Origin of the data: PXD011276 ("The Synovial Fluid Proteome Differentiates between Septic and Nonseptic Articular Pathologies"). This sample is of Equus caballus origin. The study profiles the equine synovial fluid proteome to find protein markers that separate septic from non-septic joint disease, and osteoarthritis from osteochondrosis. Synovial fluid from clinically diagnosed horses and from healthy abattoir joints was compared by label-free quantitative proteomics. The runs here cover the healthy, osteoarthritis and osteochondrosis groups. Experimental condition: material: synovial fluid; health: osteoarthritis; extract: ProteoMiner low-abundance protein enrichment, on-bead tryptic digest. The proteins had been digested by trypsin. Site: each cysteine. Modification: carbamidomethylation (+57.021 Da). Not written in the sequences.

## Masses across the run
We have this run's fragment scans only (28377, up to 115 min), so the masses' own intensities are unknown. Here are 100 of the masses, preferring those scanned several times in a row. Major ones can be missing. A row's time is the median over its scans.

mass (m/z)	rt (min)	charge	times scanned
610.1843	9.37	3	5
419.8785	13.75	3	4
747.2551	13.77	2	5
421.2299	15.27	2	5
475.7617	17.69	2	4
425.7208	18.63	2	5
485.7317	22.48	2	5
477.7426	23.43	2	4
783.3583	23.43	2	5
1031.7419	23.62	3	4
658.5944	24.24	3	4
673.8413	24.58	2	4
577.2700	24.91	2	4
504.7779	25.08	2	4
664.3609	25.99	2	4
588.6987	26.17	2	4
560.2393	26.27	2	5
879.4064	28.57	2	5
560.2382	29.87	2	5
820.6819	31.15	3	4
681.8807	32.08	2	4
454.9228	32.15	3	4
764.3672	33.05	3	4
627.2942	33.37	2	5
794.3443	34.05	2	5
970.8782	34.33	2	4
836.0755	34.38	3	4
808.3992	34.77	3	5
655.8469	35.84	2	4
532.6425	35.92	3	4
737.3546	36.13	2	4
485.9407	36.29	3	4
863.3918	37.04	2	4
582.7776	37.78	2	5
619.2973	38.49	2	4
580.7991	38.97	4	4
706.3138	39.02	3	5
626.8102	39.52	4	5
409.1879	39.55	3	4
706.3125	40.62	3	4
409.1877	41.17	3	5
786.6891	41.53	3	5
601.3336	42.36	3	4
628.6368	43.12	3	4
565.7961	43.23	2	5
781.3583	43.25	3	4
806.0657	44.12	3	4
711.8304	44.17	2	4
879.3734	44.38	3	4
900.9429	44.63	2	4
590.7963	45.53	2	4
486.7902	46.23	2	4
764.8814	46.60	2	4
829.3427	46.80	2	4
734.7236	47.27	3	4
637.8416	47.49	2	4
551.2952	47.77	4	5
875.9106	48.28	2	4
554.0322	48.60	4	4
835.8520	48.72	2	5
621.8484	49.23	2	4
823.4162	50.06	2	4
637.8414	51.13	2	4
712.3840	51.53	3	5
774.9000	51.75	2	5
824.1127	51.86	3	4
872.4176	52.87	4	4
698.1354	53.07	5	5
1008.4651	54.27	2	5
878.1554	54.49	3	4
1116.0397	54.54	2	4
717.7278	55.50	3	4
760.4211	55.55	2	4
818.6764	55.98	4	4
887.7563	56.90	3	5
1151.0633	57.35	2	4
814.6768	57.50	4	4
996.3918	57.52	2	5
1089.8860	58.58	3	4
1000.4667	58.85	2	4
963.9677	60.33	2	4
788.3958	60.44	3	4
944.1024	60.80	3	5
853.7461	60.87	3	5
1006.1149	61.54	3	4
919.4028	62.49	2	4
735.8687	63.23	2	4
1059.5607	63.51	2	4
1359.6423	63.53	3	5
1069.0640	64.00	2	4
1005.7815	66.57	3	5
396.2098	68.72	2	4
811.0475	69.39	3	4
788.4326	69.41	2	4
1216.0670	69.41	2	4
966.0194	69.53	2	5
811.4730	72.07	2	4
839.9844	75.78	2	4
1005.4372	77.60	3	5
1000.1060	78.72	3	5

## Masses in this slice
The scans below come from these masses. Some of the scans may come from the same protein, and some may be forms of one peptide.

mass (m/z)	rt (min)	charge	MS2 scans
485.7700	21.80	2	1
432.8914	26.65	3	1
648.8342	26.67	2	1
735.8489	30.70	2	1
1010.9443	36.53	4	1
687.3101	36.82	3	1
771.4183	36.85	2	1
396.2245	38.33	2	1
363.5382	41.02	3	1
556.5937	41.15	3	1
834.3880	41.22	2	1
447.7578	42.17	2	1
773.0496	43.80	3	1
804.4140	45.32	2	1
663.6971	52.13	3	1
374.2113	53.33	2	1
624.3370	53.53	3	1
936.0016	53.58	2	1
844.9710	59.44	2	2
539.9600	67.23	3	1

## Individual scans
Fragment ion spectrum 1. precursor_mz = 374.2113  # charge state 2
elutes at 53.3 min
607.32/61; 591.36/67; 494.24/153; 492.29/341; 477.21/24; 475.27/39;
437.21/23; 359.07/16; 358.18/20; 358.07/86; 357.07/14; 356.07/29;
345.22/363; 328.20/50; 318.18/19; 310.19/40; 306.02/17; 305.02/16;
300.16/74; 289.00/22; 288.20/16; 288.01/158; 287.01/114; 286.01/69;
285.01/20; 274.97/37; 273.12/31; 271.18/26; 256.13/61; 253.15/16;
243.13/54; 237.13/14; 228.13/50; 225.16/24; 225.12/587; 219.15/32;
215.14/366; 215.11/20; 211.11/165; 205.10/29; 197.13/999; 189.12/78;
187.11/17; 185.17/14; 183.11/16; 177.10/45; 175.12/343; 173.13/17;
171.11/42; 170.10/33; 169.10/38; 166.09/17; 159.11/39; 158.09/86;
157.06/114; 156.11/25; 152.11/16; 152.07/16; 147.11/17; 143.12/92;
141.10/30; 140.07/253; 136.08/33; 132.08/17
Likeliest peptide: not identified

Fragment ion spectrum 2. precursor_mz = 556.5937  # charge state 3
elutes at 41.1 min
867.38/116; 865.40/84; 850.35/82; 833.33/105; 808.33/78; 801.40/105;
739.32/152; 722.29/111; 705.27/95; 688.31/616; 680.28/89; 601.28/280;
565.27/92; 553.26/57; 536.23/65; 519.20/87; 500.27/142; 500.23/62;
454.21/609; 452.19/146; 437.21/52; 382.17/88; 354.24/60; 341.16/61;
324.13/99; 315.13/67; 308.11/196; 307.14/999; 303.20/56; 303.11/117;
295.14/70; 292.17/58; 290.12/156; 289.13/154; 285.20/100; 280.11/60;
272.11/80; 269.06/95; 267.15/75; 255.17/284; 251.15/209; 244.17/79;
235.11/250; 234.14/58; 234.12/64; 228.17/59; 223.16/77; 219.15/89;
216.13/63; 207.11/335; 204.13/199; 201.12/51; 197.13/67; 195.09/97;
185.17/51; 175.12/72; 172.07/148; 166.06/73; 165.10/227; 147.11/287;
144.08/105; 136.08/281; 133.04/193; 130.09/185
Likeliest peptide: NGMLHGEQISFFCK, probability 0.99
Protein: Beta-2-glycoprotein 1 (APOH, F6Z041)
Assigned peaks:
130.09 → y1-NH3
133.04 → immonium C(cam)
144.08 → a2
147.11 → y1
172.07 → b2
195.09 → HG internal
201.12 → IS internal
207.11 → SF-CO internal
223.16 → LH-CO internal
235.11 → SF internal
251.15 → LH internal
267.15 → FF-CO internal
280.11 → FC-CO internal
289.13 → y2-H2O
290.12 → y2-NH3
295.14 → FF internal
303.11 → b3
307.14 → y2
308.11 → FC internal
315.13 → GEQ internal
324.13 → HGE internal
437.21 → LHGE internal
452.19 → HGEQ internal
454.21 → y3
536.23 → b5-NH3
553.26 → b5
601.28 → y4
688.31 → y5
722.29 → b7-NH3
739.32 → b7
801.40 → y6
850.35 → b8-NH3
867.38 → b8

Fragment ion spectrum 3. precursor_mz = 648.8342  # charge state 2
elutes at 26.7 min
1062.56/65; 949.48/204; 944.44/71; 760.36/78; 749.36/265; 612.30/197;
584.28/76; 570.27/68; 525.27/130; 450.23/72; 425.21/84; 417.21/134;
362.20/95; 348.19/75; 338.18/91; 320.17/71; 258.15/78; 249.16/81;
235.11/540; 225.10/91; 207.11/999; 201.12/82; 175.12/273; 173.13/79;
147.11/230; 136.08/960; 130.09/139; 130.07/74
Likeliest peptide: AYISIHSYSQK, probability 0.99
Protein: Carboxypeptidase B2 (CPB2, A0A5F5PLV2)
Assigned peaks:
130.09 → y1-NH3
136.08 → immonium Y
147.11 → y1
173.13 → IS-CO internal
201.12 → IS internal
207.11 → a2
225.10 → HS internal
235.11 → b2
258.15 → y2-NH3
320.17 → SIH-H2O internal
338.18 → SIH internal
348.19 → b3
362.20 → y3
417.21 → b4-H2O
425.21 → SIHS internal
525.27 → y4
612.30 → y5
749.36 → y6
949.48 → y8
1062.56 → y9

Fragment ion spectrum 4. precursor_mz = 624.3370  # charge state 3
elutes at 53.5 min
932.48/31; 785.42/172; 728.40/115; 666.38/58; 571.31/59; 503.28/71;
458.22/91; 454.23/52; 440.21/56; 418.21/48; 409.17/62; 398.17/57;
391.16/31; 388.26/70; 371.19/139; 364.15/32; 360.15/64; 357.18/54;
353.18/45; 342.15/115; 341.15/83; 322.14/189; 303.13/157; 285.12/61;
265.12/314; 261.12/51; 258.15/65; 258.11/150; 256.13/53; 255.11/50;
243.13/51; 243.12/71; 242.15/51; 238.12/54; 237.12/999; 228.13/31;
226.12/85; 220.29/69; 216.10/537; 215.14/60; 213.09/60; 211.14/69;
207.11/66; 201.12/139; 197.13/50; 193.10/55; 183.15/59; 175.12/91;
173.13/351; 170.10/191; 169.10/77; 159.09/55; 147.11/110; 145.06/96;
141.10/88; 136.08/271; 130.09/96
Likeliest peptide: TVQELLPASFGPQDLQK, probability 0.99
Protein: Cytidine deaminase (A0A9L0TJZ7)
Assigned peaks:
130.09 → y1-NH3
147.11 → y1
173.13 → a2
201.12 → b2
238.12 → PAS-H2O internal
256.13 → PAS internal
258.15 → y2-NH3
341.15 → PQD internal
353.18 → QEL-H2O internal
357.18 → VQE internal
371.19 → QEL internal
388.26 → y3
398.17 → GPQD internal
440.21 → b4-H2O
454.23 → PQDL internal
458.22 → b4
503.28 → y4
571.31 → b5
666.38 → b6-H2O
728.40 → y6
785.42 → y7
932.48 → y8

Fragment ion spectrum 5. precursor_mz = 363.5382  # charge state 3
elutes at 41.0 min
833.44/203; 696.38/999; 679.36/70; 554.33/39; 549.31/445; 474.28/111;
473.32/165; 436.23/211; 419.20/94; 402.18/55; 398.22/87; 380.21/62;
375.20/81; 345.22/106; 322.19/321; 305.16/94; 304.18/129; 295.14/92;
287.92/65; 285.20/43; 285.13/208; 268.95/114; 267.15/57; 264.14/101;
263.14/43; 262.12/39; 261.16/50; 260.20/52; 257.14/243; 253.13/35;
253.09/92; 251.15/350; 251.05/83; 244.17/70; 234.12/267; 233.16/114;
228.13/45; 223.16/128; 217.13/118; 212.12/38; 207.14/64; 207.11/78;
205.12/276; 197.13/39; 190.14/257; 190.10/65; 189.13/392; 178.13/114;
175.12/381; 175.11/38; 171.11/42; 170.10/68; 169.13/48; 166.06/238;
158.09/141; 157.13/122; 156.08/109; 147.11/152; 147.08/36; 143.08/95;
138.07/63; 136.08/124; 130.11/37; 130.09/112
Likeliest peptide: AALHFLNFR, probability 0.99
Protein: Retinoic acid receptor responder 1 (RARRES1, A0A3Q2HRJ9)
Assigned peaks:
143.08 → b2
158.09 → y1-NH3
175.12 → y1
304.18 → y2-H2O
305.16 → y2-NH3
322.19 → y2
375.20 → FLN internal
398.22 → LHF internal
419.20 → y3-NH3
436.23 → y3
549.31 → y4
679.36 → y5-NH3
696.38 → y5
833.44 → y6

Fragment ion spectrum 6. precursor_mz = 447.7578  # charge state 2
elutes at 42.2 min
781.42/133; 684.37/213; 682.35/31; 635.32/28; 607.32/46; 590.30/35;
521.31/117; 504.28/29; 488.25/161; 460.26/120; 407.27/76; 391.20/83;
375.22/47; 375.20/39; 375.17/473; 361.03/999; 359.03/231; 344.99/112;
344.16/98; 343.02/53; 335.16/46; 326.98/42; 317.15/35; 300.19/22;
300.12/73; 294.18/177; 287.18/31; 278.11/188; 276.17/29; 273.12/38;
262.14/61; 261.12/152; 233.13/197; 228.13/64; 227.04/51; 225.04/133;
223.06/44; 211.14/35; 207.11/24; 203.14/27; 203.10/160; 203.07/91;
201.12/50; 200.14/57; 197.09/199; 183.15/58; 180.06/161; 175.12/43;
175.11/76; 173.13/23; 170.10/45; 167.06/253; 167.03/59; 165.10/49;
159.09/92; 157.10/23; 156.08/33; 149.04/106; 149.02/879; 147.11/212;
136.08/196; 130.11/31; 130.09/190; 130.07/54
Likeliest peptide: IPYNLFK, probability 0.99
Protein: Sulfhydryl oxidase (QSOX1, A0A9L0S1K0)
Assigned peaks:
130.09 → y1-NH3
136.08 → immonium Y
147.11 → y1
183.15 → a2
211.14 → b2
276.17 → y2-H2O
294.18 → y2
375.17 → PYN internal
391.20 → YNL internal
407.27 → y3
460.26 → a4
488.25 → b4
504.28 → y4-NH3
521.31 → y4
635.32 → PYNLF internal
684.37 → y5
781.42 → y6

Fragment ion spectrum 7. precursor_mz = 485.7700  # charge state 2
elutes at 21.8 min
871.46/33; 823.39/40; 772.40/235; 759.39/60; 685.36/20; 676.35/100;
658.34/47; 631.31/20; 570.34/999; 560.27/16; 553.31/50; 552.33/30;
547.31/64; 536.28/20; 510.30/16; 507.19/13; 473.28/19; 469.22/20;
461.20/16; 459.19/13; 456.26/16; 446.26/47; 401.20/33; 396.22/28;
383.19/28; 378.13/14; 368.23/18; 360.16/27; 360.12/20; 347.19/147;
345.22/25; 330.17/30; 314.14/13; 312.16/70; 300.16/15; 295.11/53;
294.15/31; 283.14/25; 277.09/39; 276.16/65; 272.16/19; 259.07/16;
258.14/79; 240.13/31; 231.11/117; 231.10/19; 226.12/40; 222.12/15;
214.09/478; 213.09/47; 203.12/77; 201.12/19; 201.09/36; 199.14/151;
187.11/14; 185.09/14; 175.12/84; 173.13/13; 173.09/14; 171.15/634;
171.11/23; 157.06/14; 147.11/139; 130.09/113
Likeliest peptide: VVSDPQGIR, probability 0.99
Protein: lysozyme (LYZ, F7CU94)
Assigned peaks:
171.11 → GI internal
171.15 → a2
175.12 → y1
185.09 → DP-CO internal
187.11 → VS internal
199.14 → b2
213.09 → DP internal
226.12 → PQ internal
283.14 → PQG internal
345.22 → y3
383.19 → b4-H2O
396.22 → PQGI internal
401.20 → b4
456.26 → y4-NH3
473.28 → y4
553.31 → y5-NH3
570.34 → y5
685.36 → y6
772.40 → y7
871.46 → y8
Likely co-fragmented peptide: FM[Oxidation]ETVAEK, 2+, precursor 485.73. Ions: y1 147.11, y2 276.16, b2 295.11, y3 347.19, y4 446.26, y5 547.31, y6 676.35, y7 823.39

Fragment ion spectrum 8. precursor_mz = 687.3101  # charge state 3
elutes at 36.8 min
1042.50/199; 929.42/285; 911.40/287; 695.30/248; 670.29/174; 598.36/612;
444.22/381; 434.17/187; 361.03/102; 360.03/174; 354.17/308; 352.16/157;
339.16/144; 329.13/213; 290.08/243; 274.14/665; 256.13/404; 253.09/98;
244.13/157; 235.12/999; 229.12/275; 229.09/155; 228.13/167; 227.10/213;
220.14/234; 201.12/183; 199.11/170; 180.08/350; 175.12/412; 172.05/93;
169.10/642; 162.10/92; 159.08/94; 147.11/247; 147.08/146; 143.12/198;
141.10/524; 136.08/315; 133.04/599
Likeliest peptide: HPHDVIDDINNGAVECPAS, probability 0.90
Protein: Large ribosomal subunit protein uL11 (F6T1A4)
Assigned peaks:
133.04 → immonium C(cam)
159.08 → y2-H2O
228.13 → GAV internal
235.12 → b2
256.13 → y3-H2O
274.14 → y3
329.13 → CPA internal
352.16 → HDV internal
354.17 → b3-H2O
434.17 → y4
911.40 → b8-H2O
929.42 → b8
1042.50 → b9

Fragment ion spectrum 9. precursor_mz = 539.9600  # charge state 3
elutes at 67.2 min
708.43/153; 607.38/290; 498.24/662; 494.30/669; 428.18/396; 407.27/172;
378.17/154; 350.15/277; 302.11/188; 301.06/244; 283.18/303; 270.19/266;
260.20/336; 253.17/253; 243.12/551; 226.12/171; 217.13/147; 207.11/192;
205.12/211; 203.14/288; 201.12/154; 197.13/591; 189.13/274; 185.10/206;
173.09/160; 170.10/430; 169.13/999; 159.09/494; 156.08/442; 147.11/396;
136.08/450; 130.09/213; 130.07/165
Likeliest peptide: GAPVWDLGNTLSFLK, probability 0.99
Protein: Sulfhydryl oxidase (QSOX1, A0A9L0S1K0)
Assigned peaks:
130.09 → y1-NH3
147.11 → y1
159.09 → immonium W
226.12 → b3
260.20 → y2
407.27 → y3
494.30 → y4
498.24 → PVWD internal
607.38 → y5
708.43 → y6

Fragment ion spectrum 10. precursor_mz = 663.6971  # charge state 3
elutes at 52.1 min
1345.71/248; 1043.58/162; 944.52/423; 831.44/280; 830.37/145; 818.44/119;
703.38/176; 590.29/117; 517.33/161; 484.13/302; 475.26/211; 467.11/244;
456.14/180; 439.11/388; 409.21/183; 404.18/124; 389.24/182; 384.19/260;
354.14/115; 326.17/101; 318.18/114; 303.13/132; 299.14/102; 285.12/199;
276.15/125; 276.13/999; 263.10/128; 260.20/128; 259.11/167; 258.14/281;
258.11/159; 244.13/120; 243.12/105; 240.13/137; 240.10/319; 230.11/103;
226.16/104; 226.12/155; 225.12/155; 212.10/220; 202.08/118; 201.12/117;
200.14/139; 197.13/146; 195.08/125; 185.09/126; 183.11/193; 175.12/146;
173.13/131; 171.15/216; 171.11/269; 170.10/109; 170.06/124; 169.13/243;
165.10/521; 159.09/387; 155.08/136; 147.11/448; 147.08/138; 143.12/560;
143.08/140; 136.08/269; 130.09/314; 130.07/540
Likeliest peptide: GIFQVVSGGTVLQLDRGDK, probability 0.99
Protein: Complement C1q subcomponent subunit A (C1QA, A0A9L0RPF6)
Assigned peaks:
130.09 → y1-NH3
143.12 → a2
147.11 → y1
171.11 → b2
202.08 → SGG internal
240.13 → GTV-H2O internal
244.13 → y2-H2O
258.14 → GTV internal
303.13 → SGGT internal
318.18 → b3
475.26 → y4
590.29 → y5
703.38 → y6
831.44 → y7
944.52 → y8
1043.58 → y9
1345.71 → y13

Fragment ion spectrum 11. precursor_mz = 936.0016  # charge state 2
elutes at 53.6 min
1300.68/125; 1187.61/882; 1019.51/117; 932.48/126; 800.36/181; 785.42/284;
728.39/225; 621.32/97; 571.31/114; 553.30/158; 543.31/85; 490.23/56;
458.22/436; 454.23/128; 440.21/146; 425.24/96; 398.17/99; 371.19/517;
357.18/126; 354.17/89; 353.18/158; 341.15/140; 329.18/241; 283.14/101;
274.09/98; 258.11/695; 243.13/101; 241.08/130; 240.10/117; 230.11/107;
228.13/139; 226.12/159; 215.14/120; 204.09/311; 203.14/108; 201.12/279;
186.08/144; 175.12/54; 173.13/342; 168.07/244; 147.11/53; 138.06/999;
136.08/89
Same neutral mass as scan 4, in a different charge state and at about the same time. Shared peaks include scan 4's b2, b4, b5, y1, y6, y7 and y8.
Likeliest peptide: TVQELLPASFGPQDLQK, probability 0.99
Protein: Cytidine deaminase (A0A9L0TJZ7)
Assigned peaks:
147.11 → y1
173.13 → a2
201.12 → b2
283.14 → GPQ internal
329.18 → b3
341.15 → PQD internal
353.18 → QEL-H2O internal
357.18 → VQE internal
371.19 → QEL internal
398.17 → GPQD internal
440.21 → b4-H2O
454.23 → PQDL internal
458.22 → b4
543.31 → a5
553.30 → b5-H2O
571.31 → b5
728.39 → y6
785.42 → y7
932.48 → y8
1019.51 → y9
1187.61 → y11
1300.68 → y12

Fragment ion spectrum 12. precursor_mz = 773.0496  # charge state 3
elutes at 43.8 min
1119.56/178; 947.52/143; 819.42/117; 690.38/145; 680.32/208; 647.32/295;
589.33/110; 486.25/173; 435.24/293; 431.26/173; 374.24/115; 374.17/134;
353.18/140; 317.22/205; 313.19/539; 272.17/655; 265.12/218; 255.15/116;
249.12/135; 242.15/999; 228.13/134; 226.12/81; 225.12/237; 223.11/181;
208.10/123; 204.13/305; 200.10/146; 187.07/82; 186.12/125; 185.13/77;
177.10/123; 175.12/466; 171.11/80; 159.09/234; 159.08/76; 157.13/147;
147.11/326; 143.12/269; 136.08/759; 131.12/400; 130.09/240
Likeliest peptide: IQALGLGEDWDGDKETSAGGGLK, probability 0.99
Protein: Procollagen-lysine,2-oxoglutarate 5-dioxygenase 1 (PLOD1, A0A9L0T8Q4)
Assigned peaks:
130.09 → y1-NH3
147.11 → y1
159.09 → immonium W
225.12 → b2-NH3
228.13 → GLG internal
242.15 → b2
313.19 → b3
317.22 → y3
374.24 → y4
431.26 → y5
589.33 → y7
690.38 → y8
819.42 → y9
947.52 → y10
1119.56 → y12

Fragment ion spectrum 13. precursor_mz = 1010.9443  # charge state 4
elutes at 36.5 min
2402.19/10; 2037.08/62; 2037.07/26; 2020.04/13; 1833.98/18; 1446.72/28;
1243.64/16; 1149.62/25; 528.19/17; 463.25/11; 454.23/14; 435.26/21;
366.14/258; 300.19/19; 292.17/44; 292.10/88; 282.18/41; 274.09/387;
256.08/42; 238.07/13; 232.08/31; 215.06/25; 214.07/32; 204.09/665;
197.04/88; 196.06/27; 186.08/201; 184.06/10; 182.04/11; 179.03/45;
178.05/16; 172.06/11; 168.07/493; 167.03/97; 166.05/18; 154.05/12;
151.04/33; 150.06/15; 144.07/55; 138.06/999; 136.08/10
Likeliest peptide: LSVYKPLAGN[Glycan:HexNAc4Hex5NeuAc2]HSLYGSK selected as M+2, probability 0.90
Protein: Beta-2-glycoprotein 1 (APOH, F6Z041)
Assigned peaks:
136.08 → immonium Y
138.06 → ox HexNAc fragment
144.07 → ox HexNAc fragment
168.07 → ox HexNAc-2H2O
186.08 → ox HexNAc-H2O
204.09 → ox HexNAc
274.09 → ox NeuAc-H2O
282.18 → b3-H2O
292.10 → ox NeuAc
292.17 → YK internal
300.19 → b3
366.14 → ox HexHexNAc
435.26 → a4
454.23 → y4
463.25 → b4
528.19 → ox Hex2HexNAc
1243.64 → y12
1833.98 → Y0
2037.07 → Y1
2402.19 → Y3

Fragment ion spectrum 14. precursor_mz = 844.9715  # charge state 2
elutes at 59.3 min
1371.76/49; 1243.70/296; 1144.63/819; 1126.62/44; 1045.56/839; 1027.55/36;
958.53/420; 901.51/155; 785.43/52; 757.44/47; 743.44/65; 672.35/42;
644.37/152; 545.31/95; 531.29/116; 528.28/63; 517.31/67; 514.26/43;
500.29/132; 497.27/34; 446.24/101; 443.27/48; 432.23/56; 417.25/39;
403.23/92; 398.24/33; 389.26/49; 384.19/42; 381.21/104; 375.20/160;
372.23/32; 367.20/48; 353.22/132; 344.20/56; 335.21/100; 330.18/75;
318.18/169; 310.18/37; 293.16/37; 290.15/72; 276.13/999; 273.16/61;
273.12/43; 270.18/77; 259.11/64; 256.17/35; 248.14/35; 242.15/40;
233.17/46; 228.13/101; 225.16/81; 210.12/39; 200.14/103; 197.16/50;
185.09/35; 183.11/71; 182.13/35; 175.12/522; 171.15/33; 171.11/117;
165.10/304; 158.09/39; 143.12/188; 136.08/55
Relative to scan 10, the neutral mass is about 300.14 Da lighter. Shared peaks include scan 10's b2 and b3. Shifted by that mass: scan 10's y4 to 175.12 (y1 here), y5 to 290.15 (y2 here), y6 to 403.23 (y3 here), y7 to 531.29 (y4 here), y9 to 743.44 (y6 here).
Likeliest peptide: GIFQVVSGGTVLQLDR, probability 0.99
Protein: Complement C1q subcomponent subunit A (C1QA, A0A9L0RPF6)
Assigned peaks:
143.12 → a2
158.09 → y1-NH3
171.11 → b2
175.12 → y1
200.14 → QV-CO internal
228.13 → QV internal
242.15 → LQ internal
248.14 → FQ-CO internal
273.12 → y2-NH3
276.13 → FQ internal
290.15 → y2
318.18 → b3
375.20 → FQV internal
403.23 → y3
446.24 → b4
514.26 → y4-NH3
517.31 → a5
528.28 → b5-NH3
531.29 → y4
545.31 → b5
644.37 → b6
743.44 → y6
901.51 → y8
958.53 → y9
1027.55 → b11-H2O
1045.56 → b11
1126.62 → y11-H2O
1144.63 → y11
1243.70 → y12
1371.76 → y13

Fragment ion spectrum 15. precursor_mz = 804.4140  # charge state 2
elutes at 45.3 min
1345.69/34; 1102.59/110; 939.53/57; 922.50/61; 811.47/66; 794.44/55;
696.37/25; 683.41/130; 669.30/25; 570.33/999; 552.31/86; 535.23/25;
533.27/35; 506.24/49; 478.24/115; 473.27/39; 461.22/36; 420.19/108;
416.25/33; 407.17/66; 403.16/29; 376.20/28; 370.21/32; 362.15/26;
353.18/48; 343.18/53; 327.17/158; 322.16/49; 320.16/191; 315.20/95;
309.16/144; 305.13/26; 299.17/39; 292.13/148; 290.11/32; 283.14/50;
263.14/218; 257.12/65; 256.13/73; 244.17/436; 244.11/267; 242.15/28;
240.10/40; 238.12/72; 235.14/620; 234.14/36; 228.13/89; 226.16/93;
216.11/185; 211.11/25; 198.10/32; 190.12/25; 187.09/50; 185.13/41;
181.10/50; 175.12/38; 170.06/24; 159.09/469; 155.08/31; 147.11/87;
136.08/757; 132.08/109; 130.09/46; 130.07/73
Likeliest peptide: YVGWYQQIPGTAPK, probability 0.99
Protein: Immmunoglobulin lambda light chain variable region (IGL, A0A0A1E981)
Assigned peaks:
130.09 → y1-NH3
136.08 → immonium Y
147.11 → y1
155.08 → PG internal
159.09 → immonium W
216.11 → GW-CO internal
226.16 → y2-H2O
235.14 → a2
238.12 → PGT-H2O internal
242.15 → QI internal
244.11 → GW internal
244.17 → y2
256.13 → PGT internal
257.12 → QQ internal
263.14 → b2
292.13 → YQ internal
315.20 → y3
320.16 → b3
327.17 → PGTA internal
343.18 → VGW internal
370.21 → QQI internal
407.17 → GWY internal
416.25 → y4
420.19 → YQQ internal
473.27 → y5
478.24 → a4
506.24 → b4
533.27 → YQQI internal
535.23 → GWYQ internal
552.31 → y6-H2O
570.33 → y6
669.30 → b5
683.41 → y7
794.44 → y8-NH3
811.47 → y8
922.50 → y9-NH3
939.53 → y9
1102.59 → y10
1345.69 → y12

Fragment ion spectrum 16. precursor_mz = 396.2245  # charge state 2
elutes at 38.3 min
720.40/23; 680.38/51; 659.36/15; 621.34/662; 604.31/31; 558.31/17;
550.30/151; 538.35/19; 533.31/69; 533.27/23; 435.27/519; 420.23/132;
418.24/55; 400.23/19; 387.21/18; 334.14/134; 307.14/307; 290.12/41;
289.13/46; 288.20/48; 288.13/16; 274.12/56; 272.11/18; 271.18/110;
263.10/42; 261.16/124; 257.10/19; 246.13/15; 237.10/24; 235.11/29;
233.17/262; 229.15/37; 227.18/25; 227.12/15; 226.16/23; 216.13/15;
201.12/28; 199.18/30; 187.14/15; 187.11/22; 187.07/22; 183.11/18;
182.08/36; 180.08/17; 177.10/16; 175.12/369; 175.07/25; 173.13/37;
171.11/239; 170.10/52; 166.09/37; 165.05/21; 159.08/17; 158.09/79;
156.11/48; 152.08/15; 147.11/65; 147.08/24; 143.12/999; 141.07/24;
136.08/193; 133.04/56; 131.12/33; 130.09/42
Likeliest peptide: AVADFLR, probability 0.99
Protein: Carboxypeptidase B2 (CPB2, A0A5F5PLV2)
Assigned peaks:
143.12 → a2
158.09 → y1-NH3
159.08 → AD-CO internal
171.11 → b2
175.12 → y1
187.07 → AD internal
233.17 → FL-CO internal
235.11 → DF-CO internal
261.16 → FL internal
263.10 → DF internal
271.18 → y2-NH3
288.20 → y2
334.14 → ADF internal
418.24 → y3-NH3
435.27 → y3
533.27 → y4-NH3
550.30 → y4
604.31 → y5-NH3
621.34 → y5
720.40 → y6

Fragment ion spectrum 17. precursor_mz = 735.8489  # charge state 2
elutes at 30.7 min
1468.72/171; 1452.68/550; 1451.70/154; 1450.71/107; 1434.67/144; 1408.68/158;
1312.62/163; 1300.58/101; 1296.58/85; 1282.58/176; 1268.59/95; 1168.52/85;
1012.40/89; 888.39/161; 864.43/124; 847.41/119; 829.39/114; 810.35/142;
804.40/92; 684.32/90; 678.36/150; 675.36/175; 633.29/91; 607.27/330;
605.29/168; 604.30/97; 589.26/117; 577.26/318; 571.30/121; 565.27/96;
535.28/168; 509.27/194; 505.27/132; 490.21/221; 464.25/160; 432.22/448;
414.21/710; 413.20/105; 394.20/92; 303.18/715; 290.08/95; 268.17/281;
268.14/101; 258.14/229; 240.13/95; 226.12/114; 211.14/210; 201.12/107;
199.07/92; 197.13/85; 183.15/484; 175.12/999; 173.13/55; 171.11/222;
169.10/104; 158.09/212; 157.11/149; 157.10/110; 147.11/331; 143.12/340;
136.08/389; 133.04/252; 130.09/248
Likeliest peptide: VAPLSDEFREGAR, carrying an aluminium ion in place of three protons (+23.958 Da) at an undetermined site, probability 0.90
Protein: Apolipoprotein A-I (APOA1, A0A3Q2KK07)
Assigned peaks:
143.12 → a2
157.11 → y1-H2O
158.09 → y1-NH3
169.10 → AP internal
171.11 → b2
173.13 → LS-CO internal
175.12 → y1
183.15 → PL-CO internal
201.12 → LS internal
211.14 → PL internal
268.17 → b3
303.18 → y3
414.21 → y4-H2O
432.22 → y4
571.30 → y5-NH3
589.26 → b6-H2O
607.27 → b6
847.41 → y7-NH3
864.43 → y7
1168.52 → b10
1268.59 → a12
1282.58 → y11-H2O
1296.58 → b12
1300.58 → y11

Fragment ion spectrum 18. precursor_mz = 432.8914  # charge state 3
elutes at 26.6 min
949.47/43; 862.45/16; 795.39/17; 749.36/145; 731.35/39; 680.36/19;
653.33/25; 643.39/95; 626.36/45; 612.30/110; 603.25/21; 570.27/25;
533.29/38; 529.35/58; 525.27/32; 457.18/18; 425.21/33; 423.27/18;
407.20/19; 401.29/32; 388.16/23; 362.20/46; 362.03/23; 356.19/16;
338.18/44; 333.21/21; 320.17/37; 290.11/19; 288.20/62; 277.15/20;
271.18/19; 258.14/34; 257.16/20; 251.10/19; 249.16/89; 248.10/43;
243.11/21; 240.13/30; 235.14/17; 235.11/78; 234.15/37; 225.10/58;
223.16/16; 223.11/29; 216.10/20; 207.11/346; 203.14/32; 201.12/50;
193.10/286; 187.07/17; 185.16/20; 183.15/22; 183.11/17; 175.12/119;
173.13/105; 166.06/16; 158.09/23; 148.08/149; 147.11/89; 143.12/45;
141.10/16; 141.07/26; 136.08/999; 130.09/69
The same neutral mass as scan 3, at another charge and at about the same time. Recurring here: scan 3's b2, y1, y3, y4, y5, y6 and y8.
Likeliest peptide: AYISIHSYSQK, probability 0.99
Protein: Carboxypeptidase B2 (CPB2, A0A5F5PLV2)
Assigned peaks:
130.09 → y1-NH3
136.08 → immonium Y
147.11 → y1
173.13 → IS-CO internal
183.11 → IS-H2O internal
201.12 → IS internal
207.11 → a2
216.10 → SQ internal
223.11 → SY-CO internal
225.10 → HS internal
235.11 → b2
249.16 → YI-CO internal
251.10 → SY internal
257.16 → y2-H2O
258.14 → y2-NH3
277.15 → YI internal
320.17 → SIH-H2O internal
338.18 → SIH internal
362.20 → y3
388.16 → HSY internal
425.21 → SIHS internal
525.27 → y4
612.30 → y5
731.35 → y6-H2O
749.36 → y6
862.45 → y7
949.47 → y8

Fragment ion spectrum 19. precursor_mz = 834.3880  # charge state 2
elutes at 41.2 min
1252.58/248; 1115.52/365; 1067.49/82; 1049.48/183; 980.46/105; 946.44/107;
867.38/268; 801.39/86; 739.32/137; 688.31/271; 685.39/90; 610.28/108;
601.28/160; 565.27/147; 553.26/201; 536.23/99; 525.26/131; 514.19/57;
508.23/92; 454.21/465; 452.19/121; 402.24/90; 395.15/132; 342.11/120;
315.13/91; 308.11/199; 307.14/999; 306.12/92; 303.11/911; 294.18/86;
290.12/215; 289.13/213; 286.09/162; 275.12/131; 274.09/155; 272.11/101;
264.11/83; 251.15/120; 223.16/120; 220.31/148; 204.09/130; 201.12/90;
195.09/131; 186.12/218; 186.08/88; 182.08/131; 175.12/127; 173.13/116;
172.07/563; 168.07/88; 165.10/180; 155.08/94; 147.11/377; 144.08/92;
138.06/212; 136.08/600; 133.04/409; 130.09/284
The same neutral mass as scan 2, in a different charge state and at about the same time. Recurring here: scan 2's b7, b8, y1, y2, y3, y4, y5 and y6.
Likeliest peptide: NGMLHGEQISFFCK, probability 0.99
Protein: Beta-2-glycoprotein 1 (APOH, F6Z041)
Assigned peaks:
130.09 → y1-NH3
133.04 → immonium C(cam)
144.08 → a2
147.11 → y1
172.07 → b2
173.13 → IS-CO internal
195.09 → HG internal
201.12 → IS internal
223.16 → LH-CO internal
251.15 → LH internal
275.12 → a3
286.09 → b3-NH3
289.13 → y2-H2O
290.12 → y2-NH3
303.11 → b3
307.14 → y2
308.11 → FC internal
315.13 → GEQ internal
452.19 → HGEQ internal
454.21 → y3
525.26 → a5
536.23 → b5-NH3
553.26 → b5
601.28 → y4
610.28 → b6
688.31 → y5
739.32 → b7
801.39 → y6
867.38 → b8
980.46 → b9
1049.48 → b10-H2O
1067.49 → b10
1115.52 → y9
1252.58 → y10

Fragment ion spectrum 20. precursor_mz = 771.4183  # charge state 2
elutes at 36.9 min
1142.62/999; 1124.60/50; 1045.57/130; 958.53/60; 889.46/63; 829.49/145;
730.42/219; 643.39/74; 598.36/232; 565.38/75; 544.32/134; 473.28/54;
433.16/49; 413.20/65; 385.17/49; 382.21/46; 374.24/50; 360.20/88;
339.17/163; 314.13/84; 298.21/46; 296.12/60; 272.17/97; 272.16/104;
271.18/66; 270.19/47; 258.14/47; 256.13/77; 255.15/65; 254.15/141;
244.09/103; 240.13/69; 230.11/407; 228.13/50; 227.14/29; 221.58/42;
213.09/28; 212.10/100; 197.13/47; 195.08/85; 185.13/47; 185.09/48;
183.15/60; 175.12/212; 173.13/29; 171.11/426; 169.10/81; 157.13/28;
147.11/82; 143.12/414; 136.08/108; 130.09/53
Likeliest peptide: AVTQPSEVSVALGQR, probability 0.99
Protein: a variant or close relative of Immmunoglobulin lambda light chain variable region (IGL, A0A0A1E981)
Assigned peaks:
143.12 → a2
157.13 → AL-CO internal
171.11 → b2
175.12 → y1
185.09 → PS internal
185.13 → AL internal
212.10 → TQ-H2O internal
230.11 → TQ internal
240.13 → SVA-H2O internal
254.15 → b3-H2O
258.14 → SVA internal
272.16 → b3
296.12 → PSE-H2O internal
314.13 → PSE internal
360.20 → y3
382.21 → b4-H2O
413.20 → PSEV internal
473.28 → y4
544.32 → y5
643.39 → y6
730.42 → y7
829.49 → y8
958.53 → y9
1045.57 → y10
1124.60 → y11-H2O
1142.62 → y11

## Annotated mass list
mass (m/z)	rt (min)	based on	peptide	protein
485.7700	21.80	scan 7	VVSDPQGIR	LYZ
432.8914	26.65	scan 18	AYISIHSYSQK	CPB2
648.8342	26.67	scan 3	AYISIHSYSQK	CPB2
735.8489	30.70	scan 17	VAPLSDEFREGAR and an aluminium ion in place of three protons (+23.958 Da), position not fixed by the fragments	APOA1
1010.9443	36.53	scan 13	LSVYKPLAGN[Glycan:HexNAc4Hex5NeuAc2]HSLYGSK selected as M+2	APOH
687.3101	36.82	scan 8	HPHDVIDDINNGAVECPAS	Large ribosomal subunit protein uL11 (F6T1A4)
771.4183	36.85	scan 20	AVTQPSEVSVALGQR	a variant or close relative of IGL
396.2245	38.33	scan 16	AVADFLR	CPB2
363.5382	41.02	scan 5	AALHFLNFR	RARRES1
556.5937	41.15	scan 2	NGMLHGEQISFFCK	APOH
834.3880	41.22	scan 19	NGMLHGEQISFFCK	APOH
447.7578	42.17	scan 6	IPYNLFK	QSOX1
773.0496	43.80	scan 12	IQALGLGEDWDGDKETSAGGGLK	PLOD1
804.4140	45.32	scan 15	YVGWYQQIPGTAPK	IGL
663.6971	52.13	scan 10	GIFQVVSGGTVLQLDRGDK	C1QA
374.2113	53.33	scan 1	unlabelled	-
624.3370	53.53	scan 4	TVQELLPASFGPQDLQK	Cytidine deaminase (A0A9L0TJZ7)
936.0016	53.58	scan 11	TVQELLPASFGPQDLQK	Cytidine deaminase (A0A9L0TJZ7)
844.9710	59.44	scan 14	GIFQVVSGGTVLQLDR	C1QA
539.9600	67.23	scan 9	GAPVWDLGNTLSFLK	QSOX1

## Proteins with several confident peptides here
- Scans 2, 13 and 19: 2 peptides of Beta-2-glycoprotein 1 (APOH, F6Z041). These scans cover residues 153-169 and 288-301 of its 345 residues.
- Scans 3, 16 and 18: 2 peptides of Carboxypeptidase B2 (CPB2, A0A5F5PLV2). These scans cover residues 291-297 and 305-315 of its 459 residues.
- Scans 6 and 9: 2 peptides of Sulfhydryl oxidase (QSOX1, A0A9L0S1K0). These scans cover residues 374-380 and 526-540 of its 761 residues.
- Scans 10 and 14: 2 peptides of Complement C1q subcomponent subunit A (C1QA, A0A9L0RPF6). These scans cover residues 271-289 of its 318 residues.
- Scans 15 and 20: 2 peptides of Immmunoglobulin lambda light chain variable region (IGL, A0A0A1E981) or of its close relatives.